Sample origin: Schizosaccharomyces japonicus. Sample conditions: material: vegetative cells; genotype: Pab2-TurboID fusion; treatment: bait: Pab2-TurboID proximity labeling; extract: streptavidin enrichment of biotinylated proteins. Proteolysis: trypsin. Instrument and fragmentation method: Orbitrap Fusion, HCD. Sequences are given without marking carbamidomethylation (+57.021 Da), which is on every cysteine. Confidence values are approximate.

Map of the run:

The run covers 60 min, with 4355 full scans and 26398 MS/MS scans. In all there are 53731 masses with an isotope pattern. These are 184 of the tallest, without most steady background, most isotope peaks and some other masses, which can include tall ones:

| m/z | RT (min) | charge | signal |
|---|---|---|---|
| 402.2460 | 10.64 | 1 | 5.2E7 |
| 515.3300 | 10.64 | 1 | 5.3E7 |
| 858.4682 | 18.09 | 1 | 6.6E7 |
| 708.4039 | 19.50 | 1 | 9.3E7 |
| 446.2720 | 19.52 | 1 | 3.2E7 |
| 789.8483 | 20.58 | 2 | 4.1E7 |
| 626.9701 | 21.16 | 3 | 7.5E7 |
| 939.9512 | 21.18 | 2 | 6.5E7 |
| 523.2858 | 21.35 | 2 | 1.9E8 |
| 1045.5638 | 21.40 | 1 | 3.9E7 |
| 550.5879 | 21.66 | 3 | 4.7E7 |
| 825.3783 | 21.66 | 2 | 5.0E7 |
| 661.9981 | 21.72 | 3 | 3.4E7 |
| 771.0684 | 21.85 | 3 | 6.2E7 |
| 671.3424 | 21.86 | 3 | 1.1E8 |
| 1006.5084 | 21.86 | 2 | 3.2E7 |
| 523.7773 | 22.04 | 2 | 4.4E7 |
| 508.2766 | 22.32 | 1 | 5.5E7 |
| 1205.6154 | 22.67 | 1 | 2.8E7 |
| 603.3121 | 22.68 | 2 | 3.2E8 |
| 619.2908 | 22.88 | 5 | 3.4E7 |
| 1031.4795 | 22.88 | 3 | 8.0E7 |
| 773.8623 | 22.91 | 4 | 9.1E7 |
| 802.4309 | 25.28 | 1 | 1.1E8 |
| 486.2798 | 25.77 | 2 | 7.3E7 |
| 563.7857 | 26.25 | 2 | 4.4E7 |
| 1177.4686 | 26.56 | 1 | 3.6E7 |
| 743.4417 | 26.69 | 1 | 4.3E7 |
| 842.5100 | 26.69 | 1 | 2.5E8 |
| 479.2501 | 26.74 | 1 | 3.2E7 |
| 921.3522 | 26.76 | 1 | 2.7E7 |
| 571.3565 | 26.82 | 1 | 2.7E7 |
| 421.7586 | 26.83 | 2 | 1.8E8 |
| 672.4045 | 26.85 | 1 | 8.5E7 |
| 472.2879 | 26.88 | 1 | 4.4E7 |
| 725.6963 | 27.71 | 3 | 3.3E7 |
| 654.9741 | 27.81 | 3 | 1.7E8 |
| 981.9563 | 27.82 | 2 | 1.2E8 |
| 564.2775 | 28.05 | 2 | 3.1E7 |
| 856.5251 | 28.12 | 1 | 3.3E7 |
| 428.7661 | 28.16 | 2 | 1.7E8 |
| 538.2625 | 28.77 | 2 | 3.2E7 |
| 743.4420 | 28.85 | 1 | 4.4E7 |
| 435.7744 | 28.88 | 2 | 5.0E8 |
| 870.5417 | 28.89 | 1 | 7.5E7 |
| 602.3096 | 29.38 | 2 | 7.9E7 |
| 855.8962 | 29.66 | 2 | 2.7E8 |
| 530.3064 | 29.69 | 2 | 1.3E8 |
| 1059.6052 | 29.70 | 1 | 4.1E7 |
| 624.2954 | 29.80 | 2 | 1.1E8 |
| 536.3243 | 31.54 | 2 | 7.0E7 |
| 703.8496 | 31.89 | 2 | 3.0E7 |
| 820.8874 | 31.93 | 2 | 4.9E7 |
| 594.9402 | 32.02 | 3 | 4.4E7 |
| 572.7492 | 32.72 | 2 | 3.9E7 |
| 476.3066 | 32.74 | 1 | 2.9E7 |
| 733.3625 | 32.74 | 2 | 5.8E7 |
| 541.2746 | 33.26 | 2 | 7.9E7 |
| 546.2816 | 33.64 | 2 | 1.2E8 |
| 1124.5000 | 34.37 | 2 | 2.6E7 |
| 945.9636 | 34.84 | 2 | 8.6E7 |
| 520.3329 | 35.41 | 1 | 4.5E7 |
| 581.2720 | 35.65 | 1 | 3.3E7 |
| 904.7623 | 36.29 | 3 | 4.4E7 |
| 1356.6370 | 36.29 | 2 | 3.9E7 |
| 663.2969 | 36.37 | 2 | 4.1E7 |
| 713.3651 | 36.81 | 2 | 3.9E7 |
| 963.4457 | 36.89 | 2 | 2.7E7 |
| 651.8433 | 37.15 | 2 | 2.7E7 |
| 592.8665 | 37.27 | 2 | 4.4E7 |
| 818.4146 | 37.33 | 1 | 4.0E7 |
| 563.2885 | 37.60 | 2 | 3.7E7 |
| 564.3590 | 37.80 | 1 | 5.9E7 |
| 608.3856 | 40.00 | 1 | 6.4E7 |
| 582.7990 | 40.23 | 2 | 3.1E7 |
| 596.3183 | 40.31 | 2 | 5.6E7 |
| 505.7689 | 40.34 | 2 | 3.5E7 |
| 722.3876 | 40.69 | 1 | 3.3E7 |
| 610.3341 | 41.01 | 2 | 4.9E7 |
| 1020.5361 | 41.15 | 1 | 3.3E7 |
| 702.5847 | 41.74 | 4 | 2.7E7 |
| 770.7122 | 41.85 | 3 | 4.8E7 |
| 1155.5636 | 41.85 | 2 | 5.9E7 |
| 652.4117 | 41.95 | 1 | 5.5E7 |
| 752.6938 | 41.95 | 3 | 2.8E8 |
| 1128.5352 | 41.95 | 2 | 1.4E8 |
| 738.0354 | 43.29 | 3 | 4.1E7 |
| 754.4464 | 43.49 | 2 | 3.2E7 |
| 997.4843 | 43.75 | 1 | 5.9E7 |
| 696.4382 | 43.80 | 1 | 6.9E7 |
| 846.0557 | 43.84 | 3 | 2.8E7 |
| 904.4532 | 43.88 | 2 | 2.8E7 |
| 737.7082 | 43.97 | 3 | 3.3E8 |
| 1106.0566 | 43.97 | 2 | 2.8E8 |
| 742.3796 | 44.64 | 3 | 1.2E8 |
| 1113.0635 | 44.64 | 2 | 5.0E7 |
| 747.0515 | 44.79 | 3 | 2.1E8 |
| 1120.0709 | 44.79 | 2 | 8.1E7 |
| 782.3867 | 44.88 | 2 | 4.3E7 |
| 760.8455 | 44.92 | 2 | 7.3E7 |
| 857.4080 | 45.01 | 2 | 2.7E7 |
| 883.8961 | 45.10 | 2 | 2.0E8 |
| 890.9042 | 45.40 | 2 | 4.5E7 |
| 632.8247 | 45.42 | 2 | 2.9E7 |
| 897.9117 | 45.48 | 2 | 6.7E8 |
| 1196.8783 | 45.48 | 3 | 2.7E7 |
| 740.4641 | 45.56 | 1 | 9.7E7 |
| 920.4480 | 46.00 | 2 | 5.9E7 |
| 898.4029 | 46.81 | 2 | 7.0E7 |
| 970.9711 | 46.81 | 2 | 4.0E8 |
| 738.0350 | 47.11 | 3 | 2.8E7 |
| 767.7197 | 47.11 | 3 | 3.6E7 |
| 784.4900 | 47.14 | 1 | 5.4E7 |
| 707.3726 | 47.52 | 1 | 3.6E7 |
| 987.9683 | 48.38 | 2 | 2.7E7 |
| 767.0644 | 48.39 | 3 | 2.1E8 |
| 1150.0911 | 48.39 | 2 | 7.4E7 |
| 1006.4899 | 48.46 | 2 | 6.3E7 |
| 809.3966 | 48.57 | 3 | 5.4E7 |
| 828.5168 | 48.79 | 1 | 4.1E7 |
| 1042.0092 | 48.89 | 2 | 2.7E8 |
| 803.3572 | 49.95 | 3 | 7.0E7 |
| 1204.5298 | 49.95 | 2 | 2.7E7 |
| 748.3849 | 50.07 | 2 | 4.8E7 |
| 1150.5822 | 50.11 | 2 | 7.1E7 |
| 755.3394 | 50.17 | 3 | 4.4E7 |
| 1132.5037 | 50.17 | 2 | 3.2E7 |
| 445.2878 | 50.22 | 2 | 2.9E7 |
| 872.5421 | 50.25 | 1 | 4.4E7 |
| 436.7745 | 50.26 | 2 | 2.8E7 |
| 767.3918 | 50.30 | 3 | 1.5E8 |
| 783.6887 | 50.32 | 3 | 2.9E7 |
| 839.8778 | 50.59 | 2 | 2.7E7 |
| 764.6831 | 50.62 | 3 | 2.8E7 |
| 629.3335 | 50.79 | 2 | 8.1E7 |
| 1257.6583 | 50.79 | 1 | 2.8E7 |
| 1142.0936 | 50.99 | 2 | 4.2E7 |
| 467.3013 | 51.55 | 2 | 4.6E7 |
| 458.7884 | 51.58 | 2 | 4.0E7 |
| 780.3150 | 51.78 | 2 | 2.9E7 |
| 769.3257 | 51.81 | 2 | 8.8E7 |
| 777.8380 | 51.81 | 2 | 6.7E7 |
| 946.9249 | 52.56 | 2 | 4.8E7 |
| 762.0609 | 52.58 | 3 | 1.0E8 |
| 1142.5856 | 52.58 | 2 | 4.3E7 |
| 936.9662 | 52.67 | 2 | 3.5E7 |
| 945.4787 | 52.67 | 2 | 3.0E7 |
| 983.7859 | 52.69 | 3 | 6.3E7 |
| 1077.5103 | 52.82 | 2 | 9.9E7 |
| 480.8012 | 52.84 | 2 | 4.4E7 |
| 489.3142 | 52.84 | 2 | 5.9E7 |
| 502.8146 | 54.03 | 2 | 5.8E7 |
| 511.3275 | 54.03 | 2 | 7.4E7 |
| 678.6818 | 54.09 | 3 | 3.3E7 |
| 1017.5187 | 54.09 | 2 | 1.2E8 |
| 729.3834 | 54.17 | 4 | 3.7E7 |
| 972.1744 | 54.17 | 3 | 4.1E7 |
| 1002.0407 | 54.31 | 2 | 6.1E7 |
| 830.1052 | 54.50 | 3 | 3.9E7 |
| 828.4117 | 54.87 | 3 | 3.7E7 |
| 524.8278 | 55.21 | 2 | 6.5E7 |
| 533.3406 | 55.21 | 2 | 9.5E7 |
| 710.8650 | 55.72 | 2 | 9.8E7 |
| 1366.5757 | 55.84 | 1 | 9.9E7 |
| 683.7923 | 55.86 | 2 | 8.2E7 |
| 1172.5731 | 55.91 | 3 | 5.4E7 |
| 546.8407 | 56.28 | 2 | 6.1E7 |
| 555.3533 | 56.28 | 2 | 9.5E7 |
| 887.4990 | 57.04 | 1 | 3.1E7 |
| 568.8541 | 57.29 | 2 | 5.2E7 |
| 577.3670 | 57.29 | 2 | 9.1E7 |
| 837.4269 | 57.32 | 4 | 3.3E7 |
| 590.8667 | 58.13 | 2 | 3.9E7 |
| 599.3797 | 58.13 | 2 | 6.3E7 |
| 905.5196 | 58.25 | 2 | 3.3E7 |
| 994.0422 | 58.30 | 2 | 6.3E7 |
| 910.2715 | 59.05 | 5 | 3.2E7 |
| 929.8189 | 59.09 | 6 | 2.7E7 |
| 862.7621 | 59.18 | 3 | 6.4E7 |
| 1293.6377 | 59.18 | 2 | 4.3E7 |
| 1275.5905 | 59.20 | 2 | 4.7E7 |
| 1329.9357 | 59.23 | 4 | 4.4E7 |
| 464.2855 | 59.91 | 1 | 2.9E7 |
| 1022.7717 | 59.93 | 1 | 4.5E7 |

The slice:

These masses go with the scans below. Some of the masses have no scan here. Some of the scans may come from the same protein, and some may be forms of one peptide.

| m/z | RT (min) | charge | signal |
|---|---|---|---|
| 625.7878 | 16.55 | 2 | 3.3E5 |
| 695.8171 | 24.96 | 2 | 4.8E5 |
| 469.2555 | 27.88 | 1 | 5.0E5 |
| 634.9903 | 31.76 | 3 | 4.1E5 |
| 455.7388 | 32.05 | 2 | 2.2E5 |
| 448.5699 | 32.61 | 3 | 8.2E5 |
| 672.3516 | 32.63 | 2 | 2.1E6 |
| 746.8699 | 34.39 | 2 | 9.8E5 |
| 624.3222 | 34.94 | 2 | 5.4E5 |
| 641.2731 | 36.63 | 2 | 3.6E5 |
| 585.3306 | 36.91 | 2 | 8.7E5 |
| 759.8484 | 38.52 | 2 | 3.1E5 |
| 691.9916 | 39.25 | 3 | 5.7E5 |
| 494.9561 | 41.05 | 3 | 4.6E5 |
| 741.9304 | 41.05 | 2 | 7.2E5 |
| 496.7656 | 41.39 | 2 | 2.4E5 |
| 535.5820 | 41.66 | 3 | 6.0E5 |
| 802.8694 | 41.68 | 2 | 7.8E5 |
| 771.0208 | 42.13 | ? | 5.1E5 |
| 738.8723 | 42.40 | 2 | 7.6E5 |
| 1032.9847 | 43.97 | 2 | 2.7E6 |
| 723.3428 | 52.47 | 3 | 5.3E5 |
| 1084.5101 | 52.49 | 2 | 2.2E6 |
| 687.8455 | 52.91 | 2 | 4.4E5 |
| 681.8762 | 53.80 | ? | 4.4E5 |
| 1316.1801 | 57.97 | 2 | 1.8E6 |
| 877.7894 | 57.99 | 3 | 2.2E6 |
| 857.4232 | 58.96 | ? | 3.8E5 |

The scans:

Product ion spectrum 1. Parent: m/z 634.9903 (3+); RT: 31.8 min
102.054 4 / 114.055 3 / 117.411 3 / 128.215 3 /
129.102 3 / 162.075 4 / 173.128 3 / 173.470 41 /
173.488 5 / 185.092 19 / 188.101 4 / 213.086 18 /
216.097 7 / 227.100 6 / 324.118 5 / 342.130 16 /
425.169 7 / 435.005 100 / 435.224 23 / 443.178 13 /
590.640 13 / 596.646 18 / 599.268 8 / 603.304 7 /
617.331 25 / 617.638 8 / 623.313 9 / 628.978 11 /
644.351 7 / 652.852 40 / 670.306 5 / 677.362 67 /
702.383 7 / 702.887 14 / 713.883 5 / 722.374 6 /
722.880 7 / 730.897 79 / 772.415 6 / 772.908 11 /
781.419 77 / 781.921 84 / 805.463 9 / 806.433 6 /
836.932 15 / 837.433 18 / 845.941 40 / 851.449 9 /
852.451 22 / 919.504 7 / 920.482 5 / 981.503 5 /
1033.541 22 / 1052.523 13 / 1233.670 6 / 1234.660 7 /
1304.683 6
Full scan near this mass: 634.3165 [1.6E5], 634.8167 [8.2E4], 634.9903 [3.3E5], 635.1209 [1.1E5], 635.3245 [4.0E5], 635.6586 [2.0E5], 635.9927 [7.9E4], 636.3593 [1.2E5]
Interpreted peaks: 677.36: y(5) | 805.46: y(6) +K | 919.50: y(7) +N | 1033.54: y(8) +N | 1233.67: y(10) +SI | 617.33: y(10)^2+ | 1304.68: y(11) +A | 652.85: y(11)^2+ | 702.38: y(12)^2+ +V | 730.90: y(13)^2+ +G | 781.42: y(14)^2+ +T | 845.94: y(15)^2+ +E | 596.65: y(16)^3+ +P | 213.09: b(2) +DP | 342.13: b(3) +E | 443.18: b(4) +T | 599.27: b(6) +GV | 670.31: b(7) +A | 772.42: y(14)-H2O^2+ | 772.91: y(14)-NH3^2+ | 836.93: y(15)-H2O^2+ | 837.43: y(15)-NH3^2+ | 324.12: b(3)-H2O | 425.17: b(4)-H2O | 185.09: a(2) | 102.05: imm(E) | 781.92: y(14)^2+ iso1
Rank 1: DPETGVASINNKPEYIR (almost certain, 99%)
From: Aldose reductase YakC (yak3, B6JUU4)

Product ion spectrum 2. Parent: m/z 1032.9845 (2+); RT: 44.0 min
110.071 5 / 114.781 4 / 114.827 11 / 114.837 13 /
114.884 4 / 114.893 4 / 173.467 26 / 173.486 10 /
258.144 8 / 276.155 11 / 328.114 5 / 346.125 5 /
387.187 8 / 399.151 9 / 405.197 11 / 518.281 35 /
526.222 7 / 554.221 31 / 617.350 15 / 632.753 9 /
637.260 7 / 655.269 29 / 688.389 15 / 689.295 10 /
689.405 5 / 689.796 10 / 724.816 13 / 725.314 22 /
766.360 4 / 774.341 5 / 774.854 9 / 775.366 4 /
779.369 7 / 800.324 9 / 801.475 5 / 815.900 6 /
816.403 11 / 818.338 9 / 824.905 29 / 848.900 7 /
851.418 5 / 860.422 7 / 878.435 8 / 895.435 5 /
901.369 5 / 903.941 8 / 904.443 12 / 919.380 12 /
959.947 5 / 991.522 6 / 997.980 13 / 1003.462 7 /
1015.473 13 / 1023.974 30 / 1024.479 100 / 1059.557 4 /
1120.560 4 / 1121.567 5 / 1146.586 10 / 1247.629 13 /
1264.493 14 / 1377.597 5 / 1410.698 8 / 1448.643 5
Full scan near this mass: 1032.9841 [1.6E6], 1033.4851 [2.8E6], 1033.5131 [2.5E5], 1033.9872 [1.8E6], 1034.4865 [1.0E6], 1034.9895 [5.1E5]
Interpreted peaks: 276.16: y(2) +EK | 405.20: y(3) +E | 518.28: y(4) +L | 617.35: y(5) +V | 688.39: y(6) +A | 801.48: y(7) +I | 1059.56: y(9) +EE | 1146.59: y(10) +S | 1247.63: y(11) +T | 1410.70: y(12) +Y | 824.91: y(14)^2+ +HT | 860.42: y(15)^2+ +A | 903.94: y(16)^2+ +S | 346.13: b(3) +[Acetyl]-SES | 554.22: b(5) +AH | 655.27: b(6) +T | 818.34: b(7) +Y | 919.38: b(8) +T | 1264.49: b(11) +SEE | 632.75: b(11)^2+ | 1377.60: b(12) +I | 689.30: b(12)^2+ | 724.82: b(13)^2+ +A | 774.34: b(14)^2+ +V | 258.14: y(2)-H2O | 387.19: y(3)-H2O | 815.90: y(14)-H2O^2+ | 816.40: y(14)-NH3^2+ | 851.42: y(15)-H2O^2+ | 895.44: y(16)-NH3^2+ | 328.11: b(3)-H2O | 399.15: b(4)-H2O | 637.26: b(6)-H2O | 800.32: b(7)-H2O | 901.37: b(8)-H2O | 526.22: a(5) | 1023.97: prec-H2O^2+ | 1024.48: prec-NH3^2+ | 110.07: imm(H) | 689.80: b(12)^2+ iso1 | 725.31: b(13)^2+ iso1 | 904.44: y(16)^2+ iso1
Rank 1: [Acetyl]-SESAHTYTSEEIAVLEEK (almost certain, 99%)
From: Ornithine aminotransferase (car2, B6JVS7)

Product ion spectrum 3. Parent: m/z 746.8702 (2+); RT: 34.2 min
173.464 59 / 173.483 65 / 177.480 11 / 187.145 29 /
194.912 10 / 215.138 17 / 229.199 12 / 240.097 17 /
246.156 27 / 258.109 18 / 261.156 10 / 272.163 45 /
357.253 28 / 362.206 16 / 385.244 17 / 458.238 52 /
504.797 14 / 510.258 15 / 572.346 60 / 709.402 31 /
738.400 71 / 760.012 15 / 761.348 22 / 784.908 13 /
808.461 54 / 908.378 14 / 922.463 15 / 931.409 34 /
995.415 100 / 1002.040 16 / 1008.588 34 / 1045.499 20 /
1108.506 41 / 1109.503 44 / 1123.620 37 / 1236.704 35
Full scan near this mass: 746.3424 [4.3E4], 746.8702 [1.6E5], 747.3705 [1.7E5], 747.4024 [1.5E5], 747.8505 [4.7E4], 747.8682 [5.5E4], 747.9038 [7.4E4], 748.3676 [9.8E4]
Interpreted peaks: 246.16: y(2) +AR | 458.24: y(4) +PD | 761.35: y(7) +STD | 908.38: y(8) +M[Oxidation] | 995.42: y(9) +S | 1108.51: y(10) +I | 215.14: b(2) +TL | 272.16: b(3) +G | 385.24: b(4) +I | 931.41: y(9)-CH4SO | 187.15: a(2) | 357.25: a(4) | 1109.50: y(10) iso1
Rank 1: TLGIISM[Oxidation]STDPDAR (almost certain, 99%)
From: Ornithine aminotransferase (car2, B6JVS7)

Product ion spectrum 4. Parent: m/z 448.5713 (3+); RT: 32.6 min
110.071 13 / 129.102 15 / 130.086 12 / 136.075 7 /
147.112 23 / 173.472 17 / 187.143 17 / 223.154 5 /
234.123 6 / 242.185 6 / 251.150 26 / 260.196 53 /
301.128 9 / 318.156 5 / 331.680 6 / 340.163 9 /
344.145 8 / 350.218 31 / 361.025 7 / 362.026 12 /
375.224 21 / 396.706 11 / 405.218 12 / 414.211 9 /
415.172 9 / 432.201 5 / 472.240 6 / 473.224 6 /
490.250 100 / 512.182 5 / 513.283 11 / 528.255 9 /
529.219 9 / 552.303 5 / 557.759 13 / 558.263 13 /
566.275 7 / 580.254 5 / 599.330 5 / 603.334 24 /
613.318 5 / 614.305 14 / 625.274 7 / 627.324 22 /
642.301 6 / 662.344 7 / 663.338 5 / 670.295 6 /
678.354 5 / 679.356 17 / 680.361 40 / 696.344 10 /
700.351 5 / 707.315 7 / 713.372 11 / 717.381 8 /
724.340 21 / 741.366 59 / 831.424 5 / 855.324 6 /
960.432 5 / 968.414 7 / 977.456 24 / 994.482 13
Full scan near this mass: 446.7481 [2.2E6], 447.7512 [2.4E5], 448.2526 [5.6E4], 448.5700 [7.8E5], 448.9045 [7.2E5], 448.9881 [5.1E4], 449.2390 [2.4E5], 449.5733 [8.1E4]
Interpreted peaks: 147.11: y(1) +K | 260.20: y(2) +L | 375.22: y(3) +D | 490.25: y(4) +D | 603.33: y(5) +L | 717.38: y(6) +N | 831.42: y(7) +N | 994.48: y(8) +Y | 566.28: y(9)^2+ +H | 350.22: b(3) +VLH | 513.28: b(4) +Y | 627.32: b(5) +N | 741.37: b(6) +N | 129.10: y(1)-H2O | 130.09: y(1)-NH3 | 242.19: y(2)-H2O | 472.24: y(4)-H2O | 473.22: y(4)-NH3 | 700.35: y(6)-NH3 | 977.46: y(8)-NH3 | 557.76: y(9)-NH3^2+ | 614.31: y(10)-NH3^2+ | 724.34: b(6)-NH3 | 599.33: a(5) | 713.37: a(6) | 223.15: int LH-CO | 251.15: int LH | 301.13: int HY | 344.15: int LDD | 414.21: int LHY | 415.17: int HYN | 528.26: int LHYN | 529.22: int HYNN | 110.07: imm(H) | 136.08: imm(Y) | 558.26: y(9)-NH3^2+ iso1
Rank 1: VLHYNNLDDLK (almost certain, 99%)
From: Ornithine aminotransferase (car2, B6JVS7)

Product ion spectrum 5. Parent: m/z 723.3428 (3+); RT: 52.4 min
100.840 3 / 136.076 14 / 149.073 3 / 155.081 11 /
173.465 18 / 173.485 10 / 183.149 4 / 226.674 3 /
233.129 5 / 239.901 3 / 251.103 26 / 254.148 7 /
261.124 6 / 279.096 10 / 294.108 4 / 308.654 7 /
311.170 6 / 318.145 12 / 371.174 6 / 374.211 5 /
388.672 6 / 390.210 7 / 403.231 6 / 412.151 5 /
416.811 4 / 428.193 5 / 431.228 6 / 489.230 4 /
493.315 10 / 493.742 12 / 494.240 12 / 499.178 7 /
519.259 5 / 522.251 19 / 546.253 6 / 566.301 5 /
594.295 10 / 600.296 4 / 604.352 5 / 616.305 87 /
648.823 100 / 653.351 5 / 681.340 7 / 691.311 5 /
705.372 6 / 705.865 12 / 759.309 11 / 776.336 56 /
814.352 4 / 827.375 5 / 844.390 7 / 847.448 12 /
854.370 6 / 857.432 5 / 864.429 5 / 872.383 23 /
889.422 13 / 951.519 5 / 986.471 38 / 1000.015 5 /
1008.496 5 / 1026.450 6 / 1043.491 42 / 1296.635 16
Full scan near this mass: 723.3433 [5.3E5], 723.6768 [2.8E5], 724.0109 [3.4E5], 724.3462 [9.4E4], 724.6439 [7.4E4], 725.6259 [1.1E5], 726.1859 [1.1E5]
Interpreted peaks: 390.21: y(3) +TNR | 519.26: y(4) +E | 616.31: y(5) +P | 308.65: y(5)^2+ | 776.34: y(6) +C | 388.67: y(6)^2+ | 889.42: y(7) +I | 986.47: y(8) +P | 493.74: y(8)^2+ | 1043.49: y(9) +G | 522.25: y(9)^2+ | 600.30: y(11)^2+ +GV | 1296.64: y(12) +P | 648.82: y(12)^2+ | 705.37: y(13)^2+ +L | 279.10: b(2) +DY | 499.18: b(4) +YG | 759.31: b(6) +PY | 872.38: b(7) +L | 1026.45: b(9) +PG | 854.37: b(7)-H2O | 251.10: a(2) | 844.39: a(7) | 155.08: int GP | 233.13: int PY-CO | 254.15: int PGV | 261.12: int PY | 311.17: int PGVG | 318.15: int YGP | 371.17: int PIC | 374.21: int PYL | 428.19: int GPIC | 431.23: int GPYL | 136.08: imm(Y) | 494.24: y(8)^2+ iso1
Rank 1: DYYGPYLPGVGPICPETNR (almost certain, 99%)
From: Ornithine aminotransferase (car2, B6JVS7)

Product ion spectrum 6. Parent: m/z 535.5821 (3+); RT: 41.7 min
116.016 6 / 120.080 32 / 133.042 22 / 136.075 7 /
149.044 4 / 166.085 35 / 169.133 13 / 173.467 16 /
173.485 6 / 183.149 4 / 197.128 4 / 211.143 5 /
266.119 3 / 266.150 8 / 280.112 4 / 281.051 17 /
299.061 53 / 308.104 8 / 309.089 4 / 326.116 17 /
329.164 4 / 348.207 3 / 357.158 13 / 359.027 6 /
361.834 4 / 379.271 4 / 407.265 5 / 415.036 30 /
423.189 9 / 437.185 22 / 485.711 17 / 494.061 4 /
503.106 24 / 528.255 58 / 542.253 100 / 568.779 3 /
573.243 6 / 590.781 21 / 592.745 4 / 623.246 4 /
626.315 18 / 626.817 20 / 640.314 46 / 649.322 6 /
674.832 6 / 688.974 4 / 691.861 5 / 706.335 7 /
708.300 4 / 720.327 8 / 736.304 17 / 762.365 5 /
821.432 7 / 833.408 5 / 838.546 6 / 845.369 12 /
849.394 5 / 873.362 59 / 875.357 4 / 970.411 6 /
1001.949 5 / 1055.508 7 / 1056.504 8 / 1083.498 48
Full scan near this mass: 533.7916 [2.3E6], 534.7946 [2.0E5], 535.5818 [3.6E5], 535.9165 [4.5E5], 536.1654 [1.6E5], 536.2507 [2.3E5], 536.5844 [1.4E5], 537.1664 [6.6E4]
Interpreted peaks: 166.09: y(1) +F | 326.12: y(2) +C | 573.24: b(5) | 736.30: b(6) +Y | 873.36: b(7) +H | 437.19: b(7)^2+ | 970.41: b(8) +P | 485.71: b(8)^2+ | 1083.50: b(9) +L | 542.25: b(9)^2+ | 590.78: b(10)^2+ +P | 640.31: b(11)^2+ +V | 720.33: b(12)^2+ +C | 308.10: y(2)-H2O | 845.37: a(7) | 1055.51: a(9) | 169.13: int PV-CO | 183.15: int PL-CO | 197.13: int PV | 211.14: int PL | 357.16: int PVC | 407.27: int PLPV | 120.08: imm(F) | 133.04: imm(C(cam)) | 136.08: imm(Y) | 1056.50: a(9) iso1
Rank 1: YSAHNYHPLPVCF (almost certain, 99%)
From: Ornithine aminotransferase (car2, B6JVS7)

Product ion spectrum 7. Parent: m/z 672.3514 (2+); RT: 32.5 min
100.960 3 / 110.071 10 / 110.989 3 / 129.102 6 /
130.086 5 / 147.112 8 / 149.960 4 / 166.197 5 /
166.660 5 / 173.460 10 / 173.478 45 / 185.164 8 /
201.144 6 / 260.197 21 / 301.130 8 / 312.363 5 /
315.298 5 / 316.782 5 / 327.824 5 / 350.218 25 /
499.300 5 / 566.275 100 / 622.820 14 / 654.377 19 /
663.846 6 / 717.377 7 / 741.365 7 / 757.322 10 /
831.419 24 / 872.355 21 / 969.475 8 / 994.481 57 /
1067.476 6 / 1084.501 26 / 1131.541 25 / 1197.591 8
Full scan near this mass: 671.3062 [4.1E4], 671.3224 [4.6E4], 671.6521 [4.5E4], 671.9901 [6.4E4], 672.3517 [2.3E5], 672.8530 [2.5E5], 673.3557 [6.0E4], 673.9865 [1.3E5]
Same neutral mass as scan 4, in a different charge state and at about the same time. Recurring here: scan 4's b(3), b(6), y(1), y(2), y(6), y(7), y(8) and y(9)^2+.
Interpreted peaks: 147.11: y(1) +K | 260.20: y(2) +L | 717.38: y(6) | 831.42: y(7) +N | 994.48: y(8) +Y | 1131.54: y(9) +H | 566.28: y(9)^2+ | 622.82: y(10)^2+ +L | 350.22: b(3) +VLH | 741.37: b(6) +YNN | 969.48: b(8) +LD | 1084.50: b(9) +D | 1197.59: b(10) +L | 129.10: y(1)-H2O | 130.09: y(1)-NH3 | 1067.48: b(9)-NH3 | 185.16: a(2) | 301.13: int HY | 110.07: imm(H)
Rank 1: VLHYNNLDDLK (almost certain, 99%)
From: Ornithine aminotransferase (car2, B6JVS7)

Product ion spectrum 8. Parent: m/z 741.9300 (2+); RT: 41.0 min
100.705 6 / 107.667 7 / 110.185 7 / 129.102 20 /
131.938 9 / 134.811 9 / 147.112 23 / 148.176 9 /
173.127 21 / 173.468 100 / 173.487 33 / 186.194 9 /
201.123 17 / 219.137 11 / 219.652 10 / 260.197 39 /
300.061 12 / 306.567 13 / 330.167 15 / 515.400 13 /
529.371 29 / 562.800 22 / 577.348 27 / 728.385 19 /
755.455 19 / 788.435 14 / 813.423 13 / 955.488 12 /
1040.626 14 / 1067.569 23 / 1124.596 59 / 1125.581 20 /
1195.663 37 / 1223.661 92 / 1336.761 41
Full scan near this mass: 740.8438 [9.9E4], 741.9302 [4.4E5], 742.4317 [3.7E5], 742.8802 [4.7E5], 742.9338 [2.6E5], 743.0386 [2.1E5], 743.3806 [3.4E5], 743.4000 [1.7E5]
Interpreted peaks: 147.11: y(1) +K | 260.20: y(2) +L | 529.37: y(5) +IGV | 755.46: y(7) +PE | 1040.63: y(9) +ER | 577.35: y(10)^2+ +I | 201.12: b(2) +SL | 330.17: b(3) +E | 728.39: b(6) +IER | 1067.57: b(9) +PEI | 1124.60: b(10) +G | 562.80: b(10)^2+ | 1223.66: b(11) +V | 1336.76: b(12) +L | 129.10: y(1)-H2O | 173.13: a(2) | 1195.66: a(11)
Rank 1: SLEIERPEIGVLK (almost certain, 99%)
From: Aldose reductase YakC (yak3, B6JUU4)

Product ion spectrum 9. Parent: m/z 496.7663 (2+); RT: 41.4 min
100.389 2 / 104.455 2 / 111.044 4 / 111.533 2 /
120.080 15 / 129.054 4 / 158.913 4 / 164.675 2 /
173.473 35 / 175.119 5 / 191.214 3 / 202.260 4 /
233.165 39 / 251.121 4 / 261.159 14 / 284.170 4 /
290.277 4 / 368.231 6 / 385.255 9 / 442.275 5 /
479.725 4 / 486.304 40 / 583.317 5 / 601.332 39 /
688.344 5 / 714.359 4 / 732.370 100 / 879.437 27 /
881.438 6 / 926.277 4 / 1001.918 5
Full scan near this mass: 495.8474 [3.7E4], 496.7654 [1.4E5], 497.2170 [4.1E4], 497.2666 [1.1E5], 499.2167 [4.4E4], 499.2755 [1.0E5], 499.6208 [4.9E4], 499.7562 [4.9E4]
Interpreted peaks: 175.12: y(1) +R | 385.26: y(3) +PL | 486.30: y(4) +T | 601.33: y(5) +D | 732.37: y(6) +M | 879.44: y(7) +F | 261.16: b(2) +LF | 368.23: y(3)-NH3 | 583.32: y(5)-H2O | 714.36: y(6)-H2O | 233.17: a(2) | 120.08: imm(F)
Rank 1: LFMDTPLR (almost certain, 99%)
From: Aldose reductase YakC (yak3, B6JUU4)

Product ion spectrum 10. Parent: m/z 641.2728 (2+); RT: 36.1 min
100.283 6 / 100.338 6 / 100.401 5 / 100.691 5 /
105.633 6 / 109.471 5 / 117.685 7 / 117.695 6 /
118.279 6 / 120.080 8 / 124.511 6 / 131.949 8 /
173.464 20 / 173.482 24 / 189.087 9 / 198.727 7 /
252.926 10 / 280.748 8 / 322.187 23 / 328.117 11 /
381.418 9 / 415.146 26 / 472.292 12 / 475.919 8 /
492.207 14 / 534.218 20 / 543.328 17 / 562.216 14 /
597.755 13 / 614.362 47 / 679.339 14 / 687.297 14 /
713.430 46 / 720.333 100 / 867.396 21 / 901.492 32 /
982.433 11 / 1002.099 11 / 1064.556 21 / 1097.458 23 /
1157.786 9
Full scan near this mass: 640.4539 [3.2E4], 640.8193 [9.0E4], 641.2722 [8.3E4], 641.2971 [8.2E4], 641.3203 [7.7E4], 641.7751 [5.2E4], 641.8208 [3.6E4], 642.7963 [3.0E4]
Interpreted peaks: 322.19: y(2) +FR | 720.33: y(6) | 867.40: y(7) +F | 982.43: y(8) +D | 1097.46: y(9) +D | 597.76: y(10)^2+ +P | 415.15: b(4) | 562.22: b(5) +F | 534.22: a(5) | 120.08: imm(F)
Rank 1: SPDDFPEGDFR (almost certain, 99%)
From: Aldose reductase YakC (yak3, B6JUU4)

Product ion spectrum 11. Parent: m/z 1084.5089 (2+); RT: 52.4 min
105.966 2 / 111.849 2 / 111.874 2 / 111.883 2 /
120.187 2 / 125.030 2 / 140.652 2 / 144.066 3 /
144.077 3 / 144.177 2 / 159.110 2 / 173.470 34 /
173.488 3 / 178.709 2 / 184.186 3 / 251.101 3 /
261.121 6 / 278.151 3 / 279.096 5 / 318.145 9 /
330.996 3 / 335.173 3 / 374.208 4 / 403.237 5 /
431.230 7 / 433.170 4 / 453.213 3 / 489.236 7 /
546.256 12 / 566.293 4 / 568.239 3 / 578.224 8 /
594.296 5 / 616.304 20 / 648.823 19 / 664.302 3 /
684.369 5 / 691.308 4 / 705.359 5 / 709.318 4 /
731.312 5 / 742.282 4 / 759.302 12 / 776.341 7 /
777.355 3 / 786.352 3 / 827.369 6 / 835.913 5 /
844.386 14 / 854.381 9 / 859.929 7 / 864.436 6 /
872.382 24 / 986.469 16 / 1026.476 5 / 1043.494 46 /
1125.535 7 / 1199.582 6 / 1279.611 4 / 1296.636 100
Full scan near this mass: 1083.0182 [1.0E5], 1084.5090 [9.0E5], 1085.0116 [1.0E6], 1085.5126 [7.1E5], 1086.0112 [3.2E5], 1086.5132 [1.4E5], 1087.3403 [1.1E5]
The same neutral mass as scan 5, in a different charge state and at about the same time. Shared peaks include that scan's b(7), y(5), y(6), y(8), y(9), y(12), y(12)^2+ and y(13)^2+.
Interpreted peaks: 616.30: y(5) | 776.34: y(6) +C | 986.47: y(8) +PI | 1043.49: y(9) +G | 1199.58: y(11) +GV | 1296.64: y(12) +P | 648.82: y(12)^2+ | 705.36: y(13)^2+ +L | 279.10: b(2) +DY | 759.30: b(6) | 872.38: b(7) +L | 1026.48: b(9) +PG | 1125.54: b(10) +V | 1279.61: b(12) +GP | 578.22: b(5)-H2O | 854.38: b(7)-H2O | 251.10: a(2) | 844.39: a(7) | 261.12: int PY | 318.15: int YGP | 374.21: int PYL | 431.23: int GPYL
Rank 1: DYYGPYLPGVGPICPETNR (almost certain, 99%)
From: Ornithine aminotransferase (car2, B6JVS7)

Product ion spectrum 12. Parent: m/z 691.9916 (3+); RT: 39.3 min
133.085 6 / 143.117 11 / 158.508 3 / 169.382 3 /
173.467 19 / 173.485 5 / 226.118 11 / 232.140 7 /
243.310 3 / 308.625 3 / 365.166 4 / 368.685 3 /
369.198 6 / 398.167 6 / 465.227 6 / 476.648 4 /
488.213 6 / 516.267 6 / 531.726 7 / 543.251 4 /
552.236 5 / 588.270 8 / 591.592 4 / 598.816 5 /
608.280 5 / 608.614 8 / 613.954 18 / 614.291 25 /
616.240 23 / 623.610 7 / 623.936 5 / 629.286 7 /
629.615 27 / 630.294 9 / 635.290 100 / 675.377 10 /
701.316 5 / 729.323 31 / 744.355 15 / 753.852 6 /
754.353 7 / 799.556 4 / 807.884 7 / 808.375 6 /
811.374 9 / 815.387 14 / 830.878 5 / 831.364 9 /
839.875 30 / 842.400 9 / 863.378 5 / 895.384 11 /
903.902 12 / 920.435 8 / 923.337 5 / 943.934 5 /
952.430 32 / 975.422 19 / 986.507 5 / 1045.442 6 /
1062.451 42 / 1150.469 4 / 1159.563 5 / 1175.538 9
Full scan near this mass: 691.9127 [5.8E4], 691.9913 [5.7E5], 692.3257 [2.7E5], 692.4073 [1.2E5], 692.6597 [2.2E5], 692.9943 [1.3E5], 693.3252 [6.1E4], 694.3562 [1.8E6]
Interpreted peaks: 232.14: y(2) +GR | 369.20: y(3) +H | 516.27: y(4) +F | 744.36: y(6) +NN | 815.39: y(7) +A | 975.42: y(8) +C | 488.21: y(8)^2+ | 1062.45: y(9) +S | 531.73: y(9)^2+ | 1175.54: y(10) +L | 588.27: y(10)^2+ | 753.85: y(13)^2+ +AM[Oxidation]I | 811.37: y(14)^2+ +D | 839.88: y(15)^2+ +G | 903.90: y(16)^2+ +Q | 952.43: y(17)^2+ +P | 635.29: y(17)^3+ | 830.88: y(15)-H2O^2+ | 831.36: y(15)-NH3^2+ | 895.38: y(16)-NH3^2+ | 920.44: y(17)-CH4SO^2+ | 143.12: a(2) | 398.17: int PQGD | 616.24: int PQGDAM[Oxidation] | 754.35: y(13)^2+ iso1
Rank 1: GIPQGDAM[Oxidation]ILSCANNFHGR (almost certain, 99%)
From: Ornithine aminotransferase (car2, B6JVS7)

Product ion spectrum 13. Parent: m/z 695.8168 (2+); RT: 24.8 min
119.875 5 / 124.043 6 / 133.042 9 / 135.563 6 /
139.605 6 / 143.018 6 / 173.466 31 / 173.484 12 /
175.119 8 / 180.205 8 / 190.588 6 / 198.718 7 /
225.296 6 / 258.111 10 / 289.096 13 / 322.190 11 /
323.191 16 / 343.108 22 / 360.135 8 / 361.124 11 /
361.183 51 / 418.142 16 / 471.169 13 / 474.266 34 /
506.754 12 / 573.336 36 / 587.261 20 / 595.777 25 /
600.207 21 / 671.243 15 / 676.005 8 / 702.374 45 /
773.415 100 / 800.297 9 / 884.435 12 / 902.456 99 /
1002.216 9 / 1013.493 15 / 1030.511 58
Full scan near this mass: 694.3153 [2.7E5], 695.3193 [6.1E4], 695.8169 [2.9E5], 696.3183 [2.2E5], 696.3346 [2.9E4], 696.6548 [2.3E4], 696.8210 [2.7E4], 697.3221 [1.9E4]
Interpreted peaks: 175.12: y(1) +R | 361.18: y(3) +GE | 474.27: y(4) +I | 573.34: y(5) +V | 702.37: y(6) +E | 773.42: y(7) +A | 902.46: y(8) +E | 1030.51: y(9) +Q | 595.78: y(10)^2+ +C | 1013.49: y(9)-NH3 | 506.75: y(9)-H2O^2+ | 587.26: y(10)-NH3^2+ | 343.11: b(3)-H2O | 471.17: b(4)-H2O | 600.21: b(5)-H2O | 671.24: b(6)-H2O | 289.10: int CQ | 360.14: int ACQ | 418.14: int CQE | 133.04: imm(C(cam))
Rank 1: EACQEAEVIGER (almost certain, 99%)
From: Aldose reductase YakC (yak3, B6JUU4)

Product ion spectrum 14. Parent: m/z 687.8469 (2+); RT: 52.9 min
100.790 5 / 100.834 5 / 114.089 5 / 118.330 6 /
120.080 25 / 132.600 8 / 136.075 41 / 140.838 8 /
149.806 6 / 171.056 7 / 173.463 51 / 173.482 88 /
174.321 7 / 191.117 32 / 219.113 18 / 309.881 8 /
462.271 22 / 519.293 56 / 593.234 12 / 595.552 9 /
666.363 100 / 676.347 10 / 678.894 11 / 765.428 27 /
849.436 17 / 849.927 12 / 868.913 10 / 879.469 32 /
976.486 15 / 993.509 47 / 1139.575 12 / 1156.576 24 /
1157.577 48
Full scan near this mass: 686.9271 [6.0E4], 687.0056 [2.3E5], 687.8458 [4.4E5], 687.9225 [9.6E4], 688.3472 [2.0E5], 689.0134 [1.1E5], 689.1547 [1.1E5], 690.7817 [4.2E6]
Interpreted peaks: 462.27: y(4) | 519.29: y(5) +G | 666.36: y(6) +F | 765.43: y(7) +V | 879.47: y(8) +N | 993.51: y(9) +N | 1156.58: y(10) +Y | 219.11: b(2) +AF | 976.49: y(9)-NH3 | 593.23: b(5)-NH3 | 191.12: a(2) | 120.08: imm(F) | 136.08: imm(Y)
Rank 1: AFYNNVFGPFAK (almost certain, 99%)
From: Ornithine aminotransferase (car2, B6JVS7)

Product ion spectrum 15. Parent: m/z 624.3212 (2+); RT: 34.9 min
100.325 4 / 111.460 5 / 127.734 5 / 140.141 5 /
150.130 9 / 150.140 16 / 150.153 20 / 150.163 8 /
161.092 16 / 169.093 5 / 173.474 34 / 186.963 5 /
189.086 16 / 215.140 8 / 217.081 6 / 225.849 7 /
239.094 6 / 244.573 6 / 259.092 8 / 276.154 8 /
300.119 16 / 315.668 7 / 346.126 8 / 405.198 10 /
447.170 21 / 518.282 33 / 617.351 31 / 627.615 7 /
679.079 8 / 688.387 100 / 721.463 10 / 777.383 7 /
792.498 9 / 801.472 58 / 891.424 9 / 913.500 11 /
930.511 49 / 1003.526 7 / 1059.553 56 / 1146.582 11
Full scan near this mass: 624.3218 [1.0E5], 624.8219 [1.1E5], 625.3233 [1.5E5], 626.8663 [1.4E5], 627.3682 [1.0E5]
Against scan 2, this peptide measures about 817.33 Da lighter. Shared peaks include that scan's y(2), y(3), y(4), y(5), y(6), y(7), y(9) and y(10). Shifted by that mass: that scan's b(11) to 447.17 (b(4) here).
Interpreted peaks: 276.15: y(2) +EK | 405.20: y(3) +E | 518.28: y(4) +L | 617.35: y(5) +V | 688.39: y(6) +A | 801.47: y(7) +I | 930.51: y(8) +E | 1059.55: y(9) +E | 1146.58: y(10) +S | 189.09: b(2) +TS | 447.17: b(4) +EE | 300.12: b(3)-H2O | 161.09: a(2) | 217.08: int SE | 259.09: int EE | 346.13: int SEE
Rank 1: TSEEIAVLEEK (almost certain, 99%)
From: Ornithine aminotransferase (car2, B6JVS7)

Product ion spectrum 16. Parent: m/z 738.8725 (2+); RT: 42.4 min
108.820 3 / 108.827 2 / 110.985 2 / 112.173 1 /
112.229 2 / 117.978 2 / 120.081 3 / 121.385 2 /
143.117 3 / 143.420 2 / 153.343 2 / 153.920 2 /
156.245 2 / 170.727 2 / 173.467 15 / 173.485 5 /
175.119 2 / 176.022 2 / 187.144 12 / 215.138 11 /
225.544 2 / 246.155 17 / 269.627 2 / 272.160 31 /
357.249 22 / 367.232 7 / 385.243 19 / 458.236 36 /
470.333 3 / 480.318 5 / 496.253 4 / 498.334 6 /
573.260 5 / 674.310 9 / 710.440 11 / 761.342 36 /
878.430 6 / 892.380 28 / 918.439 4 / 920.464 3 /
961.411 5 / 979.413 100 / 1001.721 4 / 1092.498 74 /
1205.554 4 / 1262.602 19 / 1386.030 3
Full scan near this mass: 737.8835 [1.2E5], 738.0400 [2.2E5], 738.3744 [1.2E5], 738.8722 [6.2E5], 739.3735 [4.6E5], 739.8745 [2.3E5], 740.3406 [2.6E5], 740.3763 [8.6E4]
Against scan 3, the neutral mass is about 16.00 Da lighter. The peaks in common include that scan's b(2), b(3), b(4), y(2), y(4) and y(7). Shifted by that mass: that scan's y(8) to 892.38, y(9) to 979.41, y(10) to 1092.50.
Interpreted peaks: 175.12: y(1) +R | 246.16: y(2) +A | 458.24: y(4) +PD | 573.26: y(5) +D | 674.31: y(6) +T | 761.34: y(7) +S | 892.38: y(8) +M | 979.41: y(9) +S | 1092.50: y(10) +I | 1262.60: y(12) +GI | 215.14: b(2) +TL | 272.16: b(3) +G | 385.24: b(4) +I | 961.41: y(9)-H2O | 367.23: b(4)-H2O | 480.32: b(5)-H2O | 187.14: a(2) | 357.25: a(4)
Rank 1: TLGIISMSTDPDAR (almost certain, 99%)
From: Ornithine aminotransferase (car2, B6JVS7)

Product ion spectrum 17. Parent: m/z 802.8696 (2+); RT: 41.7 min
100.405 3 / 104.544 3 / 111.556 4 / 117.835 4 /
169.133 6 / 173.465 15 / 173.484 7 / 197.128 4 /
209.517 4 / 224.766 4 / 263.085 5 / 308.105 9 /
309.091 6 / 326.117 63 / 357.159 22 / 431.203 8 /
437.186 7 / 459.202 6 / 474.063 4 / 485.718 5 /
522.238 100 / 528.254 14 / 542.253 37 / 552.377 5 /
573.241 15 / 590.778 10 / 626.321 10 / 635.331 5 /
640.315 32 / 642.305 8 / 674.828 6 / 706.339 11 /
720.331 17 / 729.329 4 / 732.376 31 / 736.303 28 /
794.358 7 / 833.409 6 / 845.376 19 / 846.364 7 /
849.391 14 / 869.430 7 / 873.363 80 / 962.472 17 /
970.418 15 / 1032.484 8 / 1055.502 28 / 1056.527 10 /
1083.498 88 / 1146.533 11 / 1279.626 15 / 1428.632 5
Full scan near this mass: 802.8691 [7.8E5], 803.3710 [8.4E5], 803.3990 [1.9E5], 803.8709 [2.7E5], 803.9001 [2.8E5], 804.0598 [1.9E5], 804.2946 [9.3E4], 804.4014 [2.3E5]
Same neutral mass as scan 6, in a different charge state and at about the same time. Shared peaks include that scan's b(8), b(8)^2+, b(9), b(9)^2+, b(10)^2+, b(11)^2+, b(12)^2+ and y(2).
Interpreted peaks: 326.12: y(2) +CF | 522.24: y(4) +PV | 635.33: y(5) +L | 732.38: y(6) +P | 869.43: y(7) +H | 1032.48: y(8) +Y | 1146.53: y(9) +N | 642.31: y(10)^2+ +H | 459.20: b(4) | 573.24: b(5) +N | 736.30: b(6) +Y | 873.36: b(7) +H | 437.19: b(7)^2+ | 970.42: b(8) +P | 485.72: b(8)^2+ | 1083.50: b(9) +L | 542.25: b(9)^2+ | 590.78: b(10)^2+ +P | 1279.63: b(11) +V | 640.32: b(11)^2+ | 720.33: b(12)^2+ +C | 308.11: y(2)-H2O | 431.20: a(4) | 1055.50: a(9) | 794.36: prec-NH3^2+ | 169.13: int PV-CO | 197.13: int PV | 357.16: int PVC
Rank 1: YSAHNYHPLPVCF (almost certain, 99%)
From: Ornithine aminotransferase (car2, B6JVS7)

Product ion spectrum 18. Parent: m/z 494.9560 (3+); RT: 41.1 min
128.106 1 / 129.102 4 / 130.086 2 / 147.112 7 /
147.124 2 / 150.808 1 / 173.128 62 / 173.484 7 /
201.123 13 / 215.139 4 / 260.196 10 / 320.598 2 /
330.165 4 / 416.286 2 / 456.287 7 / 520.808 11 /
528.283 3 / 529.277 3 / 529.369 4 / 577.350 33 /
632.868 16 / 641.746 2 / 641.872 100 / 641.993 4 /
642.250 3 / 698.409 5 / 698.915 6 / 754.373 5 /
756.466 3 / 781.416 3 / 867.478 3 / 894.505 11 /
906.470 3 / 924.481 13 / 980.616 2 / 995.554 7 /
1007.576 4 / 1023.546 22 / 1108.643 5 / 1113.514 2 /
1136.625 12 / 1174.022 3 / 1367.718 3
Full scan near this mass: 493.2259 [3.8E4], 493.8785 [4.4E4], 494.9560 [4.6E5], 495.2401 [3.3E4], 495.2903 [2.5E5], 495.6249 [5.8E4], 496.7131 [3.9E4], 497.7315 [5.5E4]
The same neutral mass as scan 8, at another charge and at about the same time. The peaks in common include scan 8's b(2), b(3), y(1), y(2), y(5) and y(10)^2+.
Interpreted peaks: 147.11: y(1) +K | 260.20: y(2) +L | 416.29: y(4) +GV | 529.37: y(5) +I | 456.29: y(8)^2+ +RPE | 520.81: y(9)^2+ +E | 577.35: y(10)^2+ +I | 641.87: y(11)^2+ +E | 698.41: y(12)^2+ +L | 201.12: b(2) +SL | 330.17: b(3) +E | 129.10: y(1)-H2O | 130.09: y(1)-NH3 | 632.87: y(11)-H2O^2+ | 173.13: a(2) | 698.92: y(12)^2+ iso1
Rank 1: SLEIERPEIGVLK (almost certain, 99%)
From: Aldose reductase YakC (yak3, B6JUU4)

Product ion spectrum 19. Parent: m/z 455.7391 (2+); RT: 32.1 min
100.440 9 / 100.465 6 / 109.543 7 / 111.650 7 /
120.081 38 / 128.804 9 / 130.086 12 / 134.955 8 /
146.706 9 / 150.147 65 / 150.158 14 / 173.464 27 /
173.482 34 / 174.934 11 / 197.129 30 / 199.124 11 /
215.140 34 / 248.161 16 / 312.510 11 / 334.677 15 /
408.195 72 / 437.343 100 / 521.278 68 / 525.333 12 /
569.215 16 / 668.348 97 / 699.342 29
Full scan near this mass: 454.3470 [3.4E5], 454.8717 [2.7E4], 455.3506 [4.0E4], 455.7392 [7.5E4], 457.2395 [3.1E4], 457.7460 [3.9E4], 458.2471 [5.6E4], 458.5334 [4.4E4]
Interpreted peaks: 248.16: y(2) +TK | 408.20: y(3) +C | 521.28: y(4) +L | 668.35: y(5) +F | 334.68: y(5)^2+ | 130.09: y(1)-NH3 | 215.14: a(2) | 120.08: imm(F)
Rank 1: EIFLCTK (more likely than not, 80%) or something else (less likely, 20%)
From: Aldose reductase YakC (yak3, B6JUU4), if the peptide is right

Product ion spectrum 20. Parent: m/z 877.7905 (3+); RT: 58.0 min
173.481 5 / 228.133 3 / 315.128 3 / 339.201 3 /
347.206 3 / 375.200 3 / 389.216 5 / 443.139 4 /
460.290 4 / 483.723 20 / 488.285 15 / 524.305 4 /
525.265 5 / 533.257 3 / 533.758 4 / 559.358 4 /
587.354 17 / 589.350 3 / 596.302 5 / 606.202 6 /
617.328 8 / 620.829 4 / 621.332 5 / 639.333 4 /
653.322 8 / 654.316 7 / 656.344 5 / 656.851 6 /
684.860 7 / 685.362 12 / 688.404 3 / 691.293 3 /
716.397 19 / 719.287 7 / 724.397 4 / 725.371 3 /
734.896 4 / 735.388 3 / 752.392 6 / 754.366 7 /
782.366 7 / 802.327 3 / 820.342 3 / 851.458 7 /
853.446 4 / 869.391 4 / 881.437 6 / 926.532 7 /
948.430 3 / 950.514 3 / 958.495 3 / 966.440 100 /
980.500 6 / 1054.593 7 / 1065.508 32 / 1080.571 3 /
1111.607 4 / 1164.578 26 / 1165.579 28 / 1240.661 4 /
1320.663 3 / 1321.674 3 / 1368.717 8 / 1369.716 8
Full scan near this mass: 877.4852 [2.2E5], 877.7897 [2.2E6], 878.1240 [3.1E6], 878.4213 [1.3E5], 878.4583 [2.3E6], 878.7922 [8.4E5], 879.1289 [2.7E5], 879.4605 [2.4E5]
Interpreted peaks: 524.31: y(4) | 639.33: y(5) +D | 754.37: y(6) +D | 869.39: y(7) +D | 966.44: y(8) +P | 483.72: y(8)^2+ | 1065.51: y(9) +V | 533.26: y(9)^2+ | 1164.58: y(10) +V | 1320.66: y(12) +GV | 228.13: b(3) +VAG | 375.20: b(4) +F | 488.29: b(5) +L | 587.35: b(6) +V | 716.40: b(7) +E | 926.53: b(9) +PI | 1054.59: b(10) +Q | 1111.61: b(11) +G | 1240.66: b(12) +E | 1368.72: b(14) +AG | 948.43: y(8)-H2O | 347.21: a(4) | 460.29: a(5) | 559.36: a(6) | 688.40: a(7) | 315.13: int QGE | 339.20: int PIQ | 389.22: int AGFL | 443.14: int PDDD | 525.27: int PIQGE | 596.30: int PIQGEA | 606.20: int PDDDY | 719.29: int PDDDYL | 1165.58: y(10) iso1 | 1321.67: y(12) iso1 | 1369.72: b(14) iso1
Rank 1: VAGFLVEPIQGEAGVVVPDDDYLTK (almost certain, 99%)
From: Ornithine aminotransferase (car2, B6JVS7)

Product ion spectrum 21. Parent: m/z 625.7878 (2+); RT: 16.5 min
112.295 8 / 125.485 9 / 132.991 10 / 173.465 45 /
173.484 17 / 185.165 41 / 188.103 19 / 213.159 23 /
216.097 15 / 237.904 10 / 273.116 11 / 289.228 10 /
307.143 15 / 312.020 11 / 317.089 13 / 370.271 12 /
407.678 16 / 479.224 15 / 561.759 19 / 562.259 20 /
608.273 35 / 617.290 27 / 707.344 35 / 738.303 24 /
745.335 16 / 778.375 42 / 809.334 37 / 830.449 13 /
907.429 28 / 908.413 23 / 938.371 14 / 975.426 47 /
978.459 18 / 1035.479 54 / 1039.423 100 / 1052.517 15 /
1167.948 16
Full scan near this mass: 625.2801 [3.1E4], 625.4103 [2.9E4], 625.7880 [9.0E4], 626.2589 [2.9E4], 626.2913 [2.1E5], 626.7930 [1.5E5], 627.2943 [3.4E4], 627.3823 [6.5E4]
Interpreted peaks: 307.14: y(2) +CK | 479.22: y(4) +TA | 608.27: y(5) +E | 707.34: y(6) +V | 778.38: y(7) +A | 907.43: y(8) +E | 978.46: y(9) +A | 1035.48: y(10) +G | 216.10: b(2) +NT | 273.12: b(3) +G | 188.10: a(2)
Rank 1: NTGAEAVETACK (almost certain, 99%)
From: Ornithine aminotransferase (car2, B6JVS7)

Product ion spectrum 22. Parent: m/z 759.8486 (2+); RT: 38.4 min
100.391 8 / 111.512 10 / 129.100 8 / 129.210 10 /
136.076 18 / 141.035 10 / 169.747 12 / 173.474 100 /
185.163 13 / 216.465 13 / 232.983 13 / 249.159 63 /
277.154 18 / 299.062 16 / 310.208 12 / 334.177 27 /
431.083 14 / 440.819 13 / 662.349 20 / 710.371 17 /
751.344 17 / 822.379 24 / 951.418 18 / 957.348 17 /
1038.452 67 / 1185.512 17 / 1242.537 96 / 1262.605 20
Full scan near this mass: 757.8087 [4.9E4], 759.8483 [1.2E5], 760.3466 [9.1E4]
Interpreted peaks: 662.35: y(6) | 822.38: y(7) +C | 951.42: y(8) +E | 1038.45: y(9) +S | 1185.51: y(10) +F | 1242.54: y(11) +G | 277.15: b(2) +YI | 334.18: b(3) +G | 249.16: a(2) | 751.34: prec-NH3^2+ | 136.08: imm(Y)
Rank 1: YIGFSECSADTIR (almost certain, 99%)
From: Aldose reductase YakC (yak3, B6JUU4)

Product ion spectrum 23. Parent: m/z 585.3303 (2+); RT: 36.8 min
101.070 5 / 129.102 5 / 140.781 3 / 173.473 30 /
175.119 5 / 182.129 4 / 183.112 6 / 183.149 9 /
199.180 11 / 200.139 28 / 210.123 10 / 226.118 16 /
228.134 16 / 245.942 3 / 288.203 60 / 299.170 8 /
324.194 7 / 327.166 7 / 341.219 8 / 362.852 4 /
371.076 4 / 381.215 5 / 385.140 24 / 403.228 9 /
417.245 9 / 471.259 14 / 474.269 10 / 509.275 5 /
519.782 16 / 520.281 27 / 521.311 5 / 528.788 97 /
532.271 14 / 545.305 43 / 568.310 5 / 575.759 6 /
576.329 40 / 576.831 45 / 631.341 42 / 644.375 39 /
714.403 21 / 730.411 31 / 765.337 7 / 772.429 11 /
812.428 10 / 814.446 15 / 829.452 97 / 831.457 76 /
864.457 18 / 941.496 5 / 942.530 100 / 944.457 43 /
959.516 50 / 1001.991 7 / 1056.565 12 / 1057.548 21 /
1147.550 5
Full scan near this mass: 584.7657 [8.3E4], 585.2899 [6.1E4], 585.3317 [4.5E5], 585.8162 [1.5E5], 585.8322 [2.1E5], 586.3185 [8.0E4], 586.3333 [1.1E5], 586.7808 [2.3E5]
Interpreted peaks: 175.12: y(1) +R | 288.20: y(2) +I | 417.25: y(3) +E | 532.27: y(4) +D | 631.34: y(5) +V | 730.41: y(6) +V | 831.46: y(7) +T | 959.52: y(8) +Q | 1056.57: y(9) +P | 528.79: y(9)^2+ | 941.50: y(8)-H2O | 471.26: y(8)-H2O^2+ | 519.78: y(9)-H2O^2+ | 521.31: b(5)-H2O | 183.15: a(2) | 576.33: prec-H2O^2+ | 226.12: int PQ | 327.17: int PQT | 101.07: imm(Q) | 576.83: prec-H2O^2+ iso1
Rank 1: LPQTVVDEIR (almost certain, 99%)
From: Aldose reductase YakC (yak3, B6JUU4)

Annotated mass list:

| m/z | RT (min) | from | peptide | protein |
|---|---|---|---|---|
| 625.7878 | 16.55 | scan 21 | NTGAEAVETACK | car2 |
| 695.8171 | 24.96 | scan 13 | EACQEAEVIGER | yak3 |
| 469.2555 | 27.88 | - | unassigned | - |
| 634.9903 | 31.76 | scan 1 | DPETGVASINNKPEYIR | yak3 |
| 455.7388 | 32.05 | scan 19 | EIFLCTK (uncertain) | yak3, if the peptide is right |
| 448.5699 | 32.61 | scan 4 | VLHYNNLDDLK | car2 |
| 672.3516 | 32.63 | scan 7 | VLHYNNLDDLK | car2 |
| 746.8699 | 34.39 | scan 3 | TLGIISM[Oxidation]STDPDAR | car2 |
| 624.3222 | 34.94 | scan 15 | TSEEIAVLEEK | car2 |
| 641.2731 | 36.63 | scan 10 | SPDDFPEGDFR | yak3 |
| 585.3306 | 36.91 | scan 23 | LPQTVVDEIR | yak3 |
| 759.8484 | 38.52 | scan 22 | YIGFSECSADTIR | yak3 |
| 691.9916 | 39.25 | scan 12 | GIPQGDAM[Oxidation]ILSCANNFHGR | car2 |
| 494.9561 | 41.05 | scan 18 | SLEIERPEIGVLK | yak3 |
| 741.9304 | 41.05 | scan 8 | SLEIERPEIGVLK | yak3 |
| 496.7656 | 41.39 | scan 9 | LFMDTPLR | yak3 |
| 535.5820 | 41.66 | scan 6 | YSAHNYHPLPVCF | car2 |
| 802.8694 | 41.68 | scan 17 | YSAHNYHPLPVCF | car2 |
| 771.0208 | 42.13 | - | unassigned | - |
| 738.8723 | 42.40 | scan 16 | TLGIISMSTDPDAR | car2 |
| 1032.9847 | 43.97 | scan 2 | [Acetyl]-SESAHTYTSEEIAVLEEK | car2 |
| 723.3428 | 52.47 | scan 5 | DYYGPYLPGVGPICPETNR | car2 |
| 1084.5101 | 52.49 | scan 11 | DYYGPYLPGVGPICPETNR | car2 |
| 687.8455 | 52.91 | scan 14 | AFYNNVFGPFAK | car2 |
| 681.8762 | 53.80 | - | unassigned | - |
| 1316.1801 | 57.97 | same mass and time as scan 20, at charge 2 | VAGFLVEPIQGEAGVVVPDDDYLTK | car2 |
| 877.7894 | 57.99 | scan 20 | VAGFLVEPIQGEAGVVVPDDDYLTK | car2 |
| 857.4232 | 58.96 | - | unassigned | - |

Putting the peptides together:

- Scans 1, 8, 9, 10, 13, 18, 22 and 23: 7 peptides of Aldose reductase YakC (yak3, B6JUU4). These scans cover residues 89-105, 152-164, 183-195, 221-231, 301-322 and 331-338 of its 339 residues. Scan 19 may belong here too.
- Scans 2, 3, 4, 5, 6, 7, 11, 12, 14, 15, 16, 17, 20 and 21: 10 peptides of Ornithine aminotransferase (car2, B6JVS7). These scans cover residues 2-32, 84-95, 110-121, 132-194 and 204-228 of its 435 residues.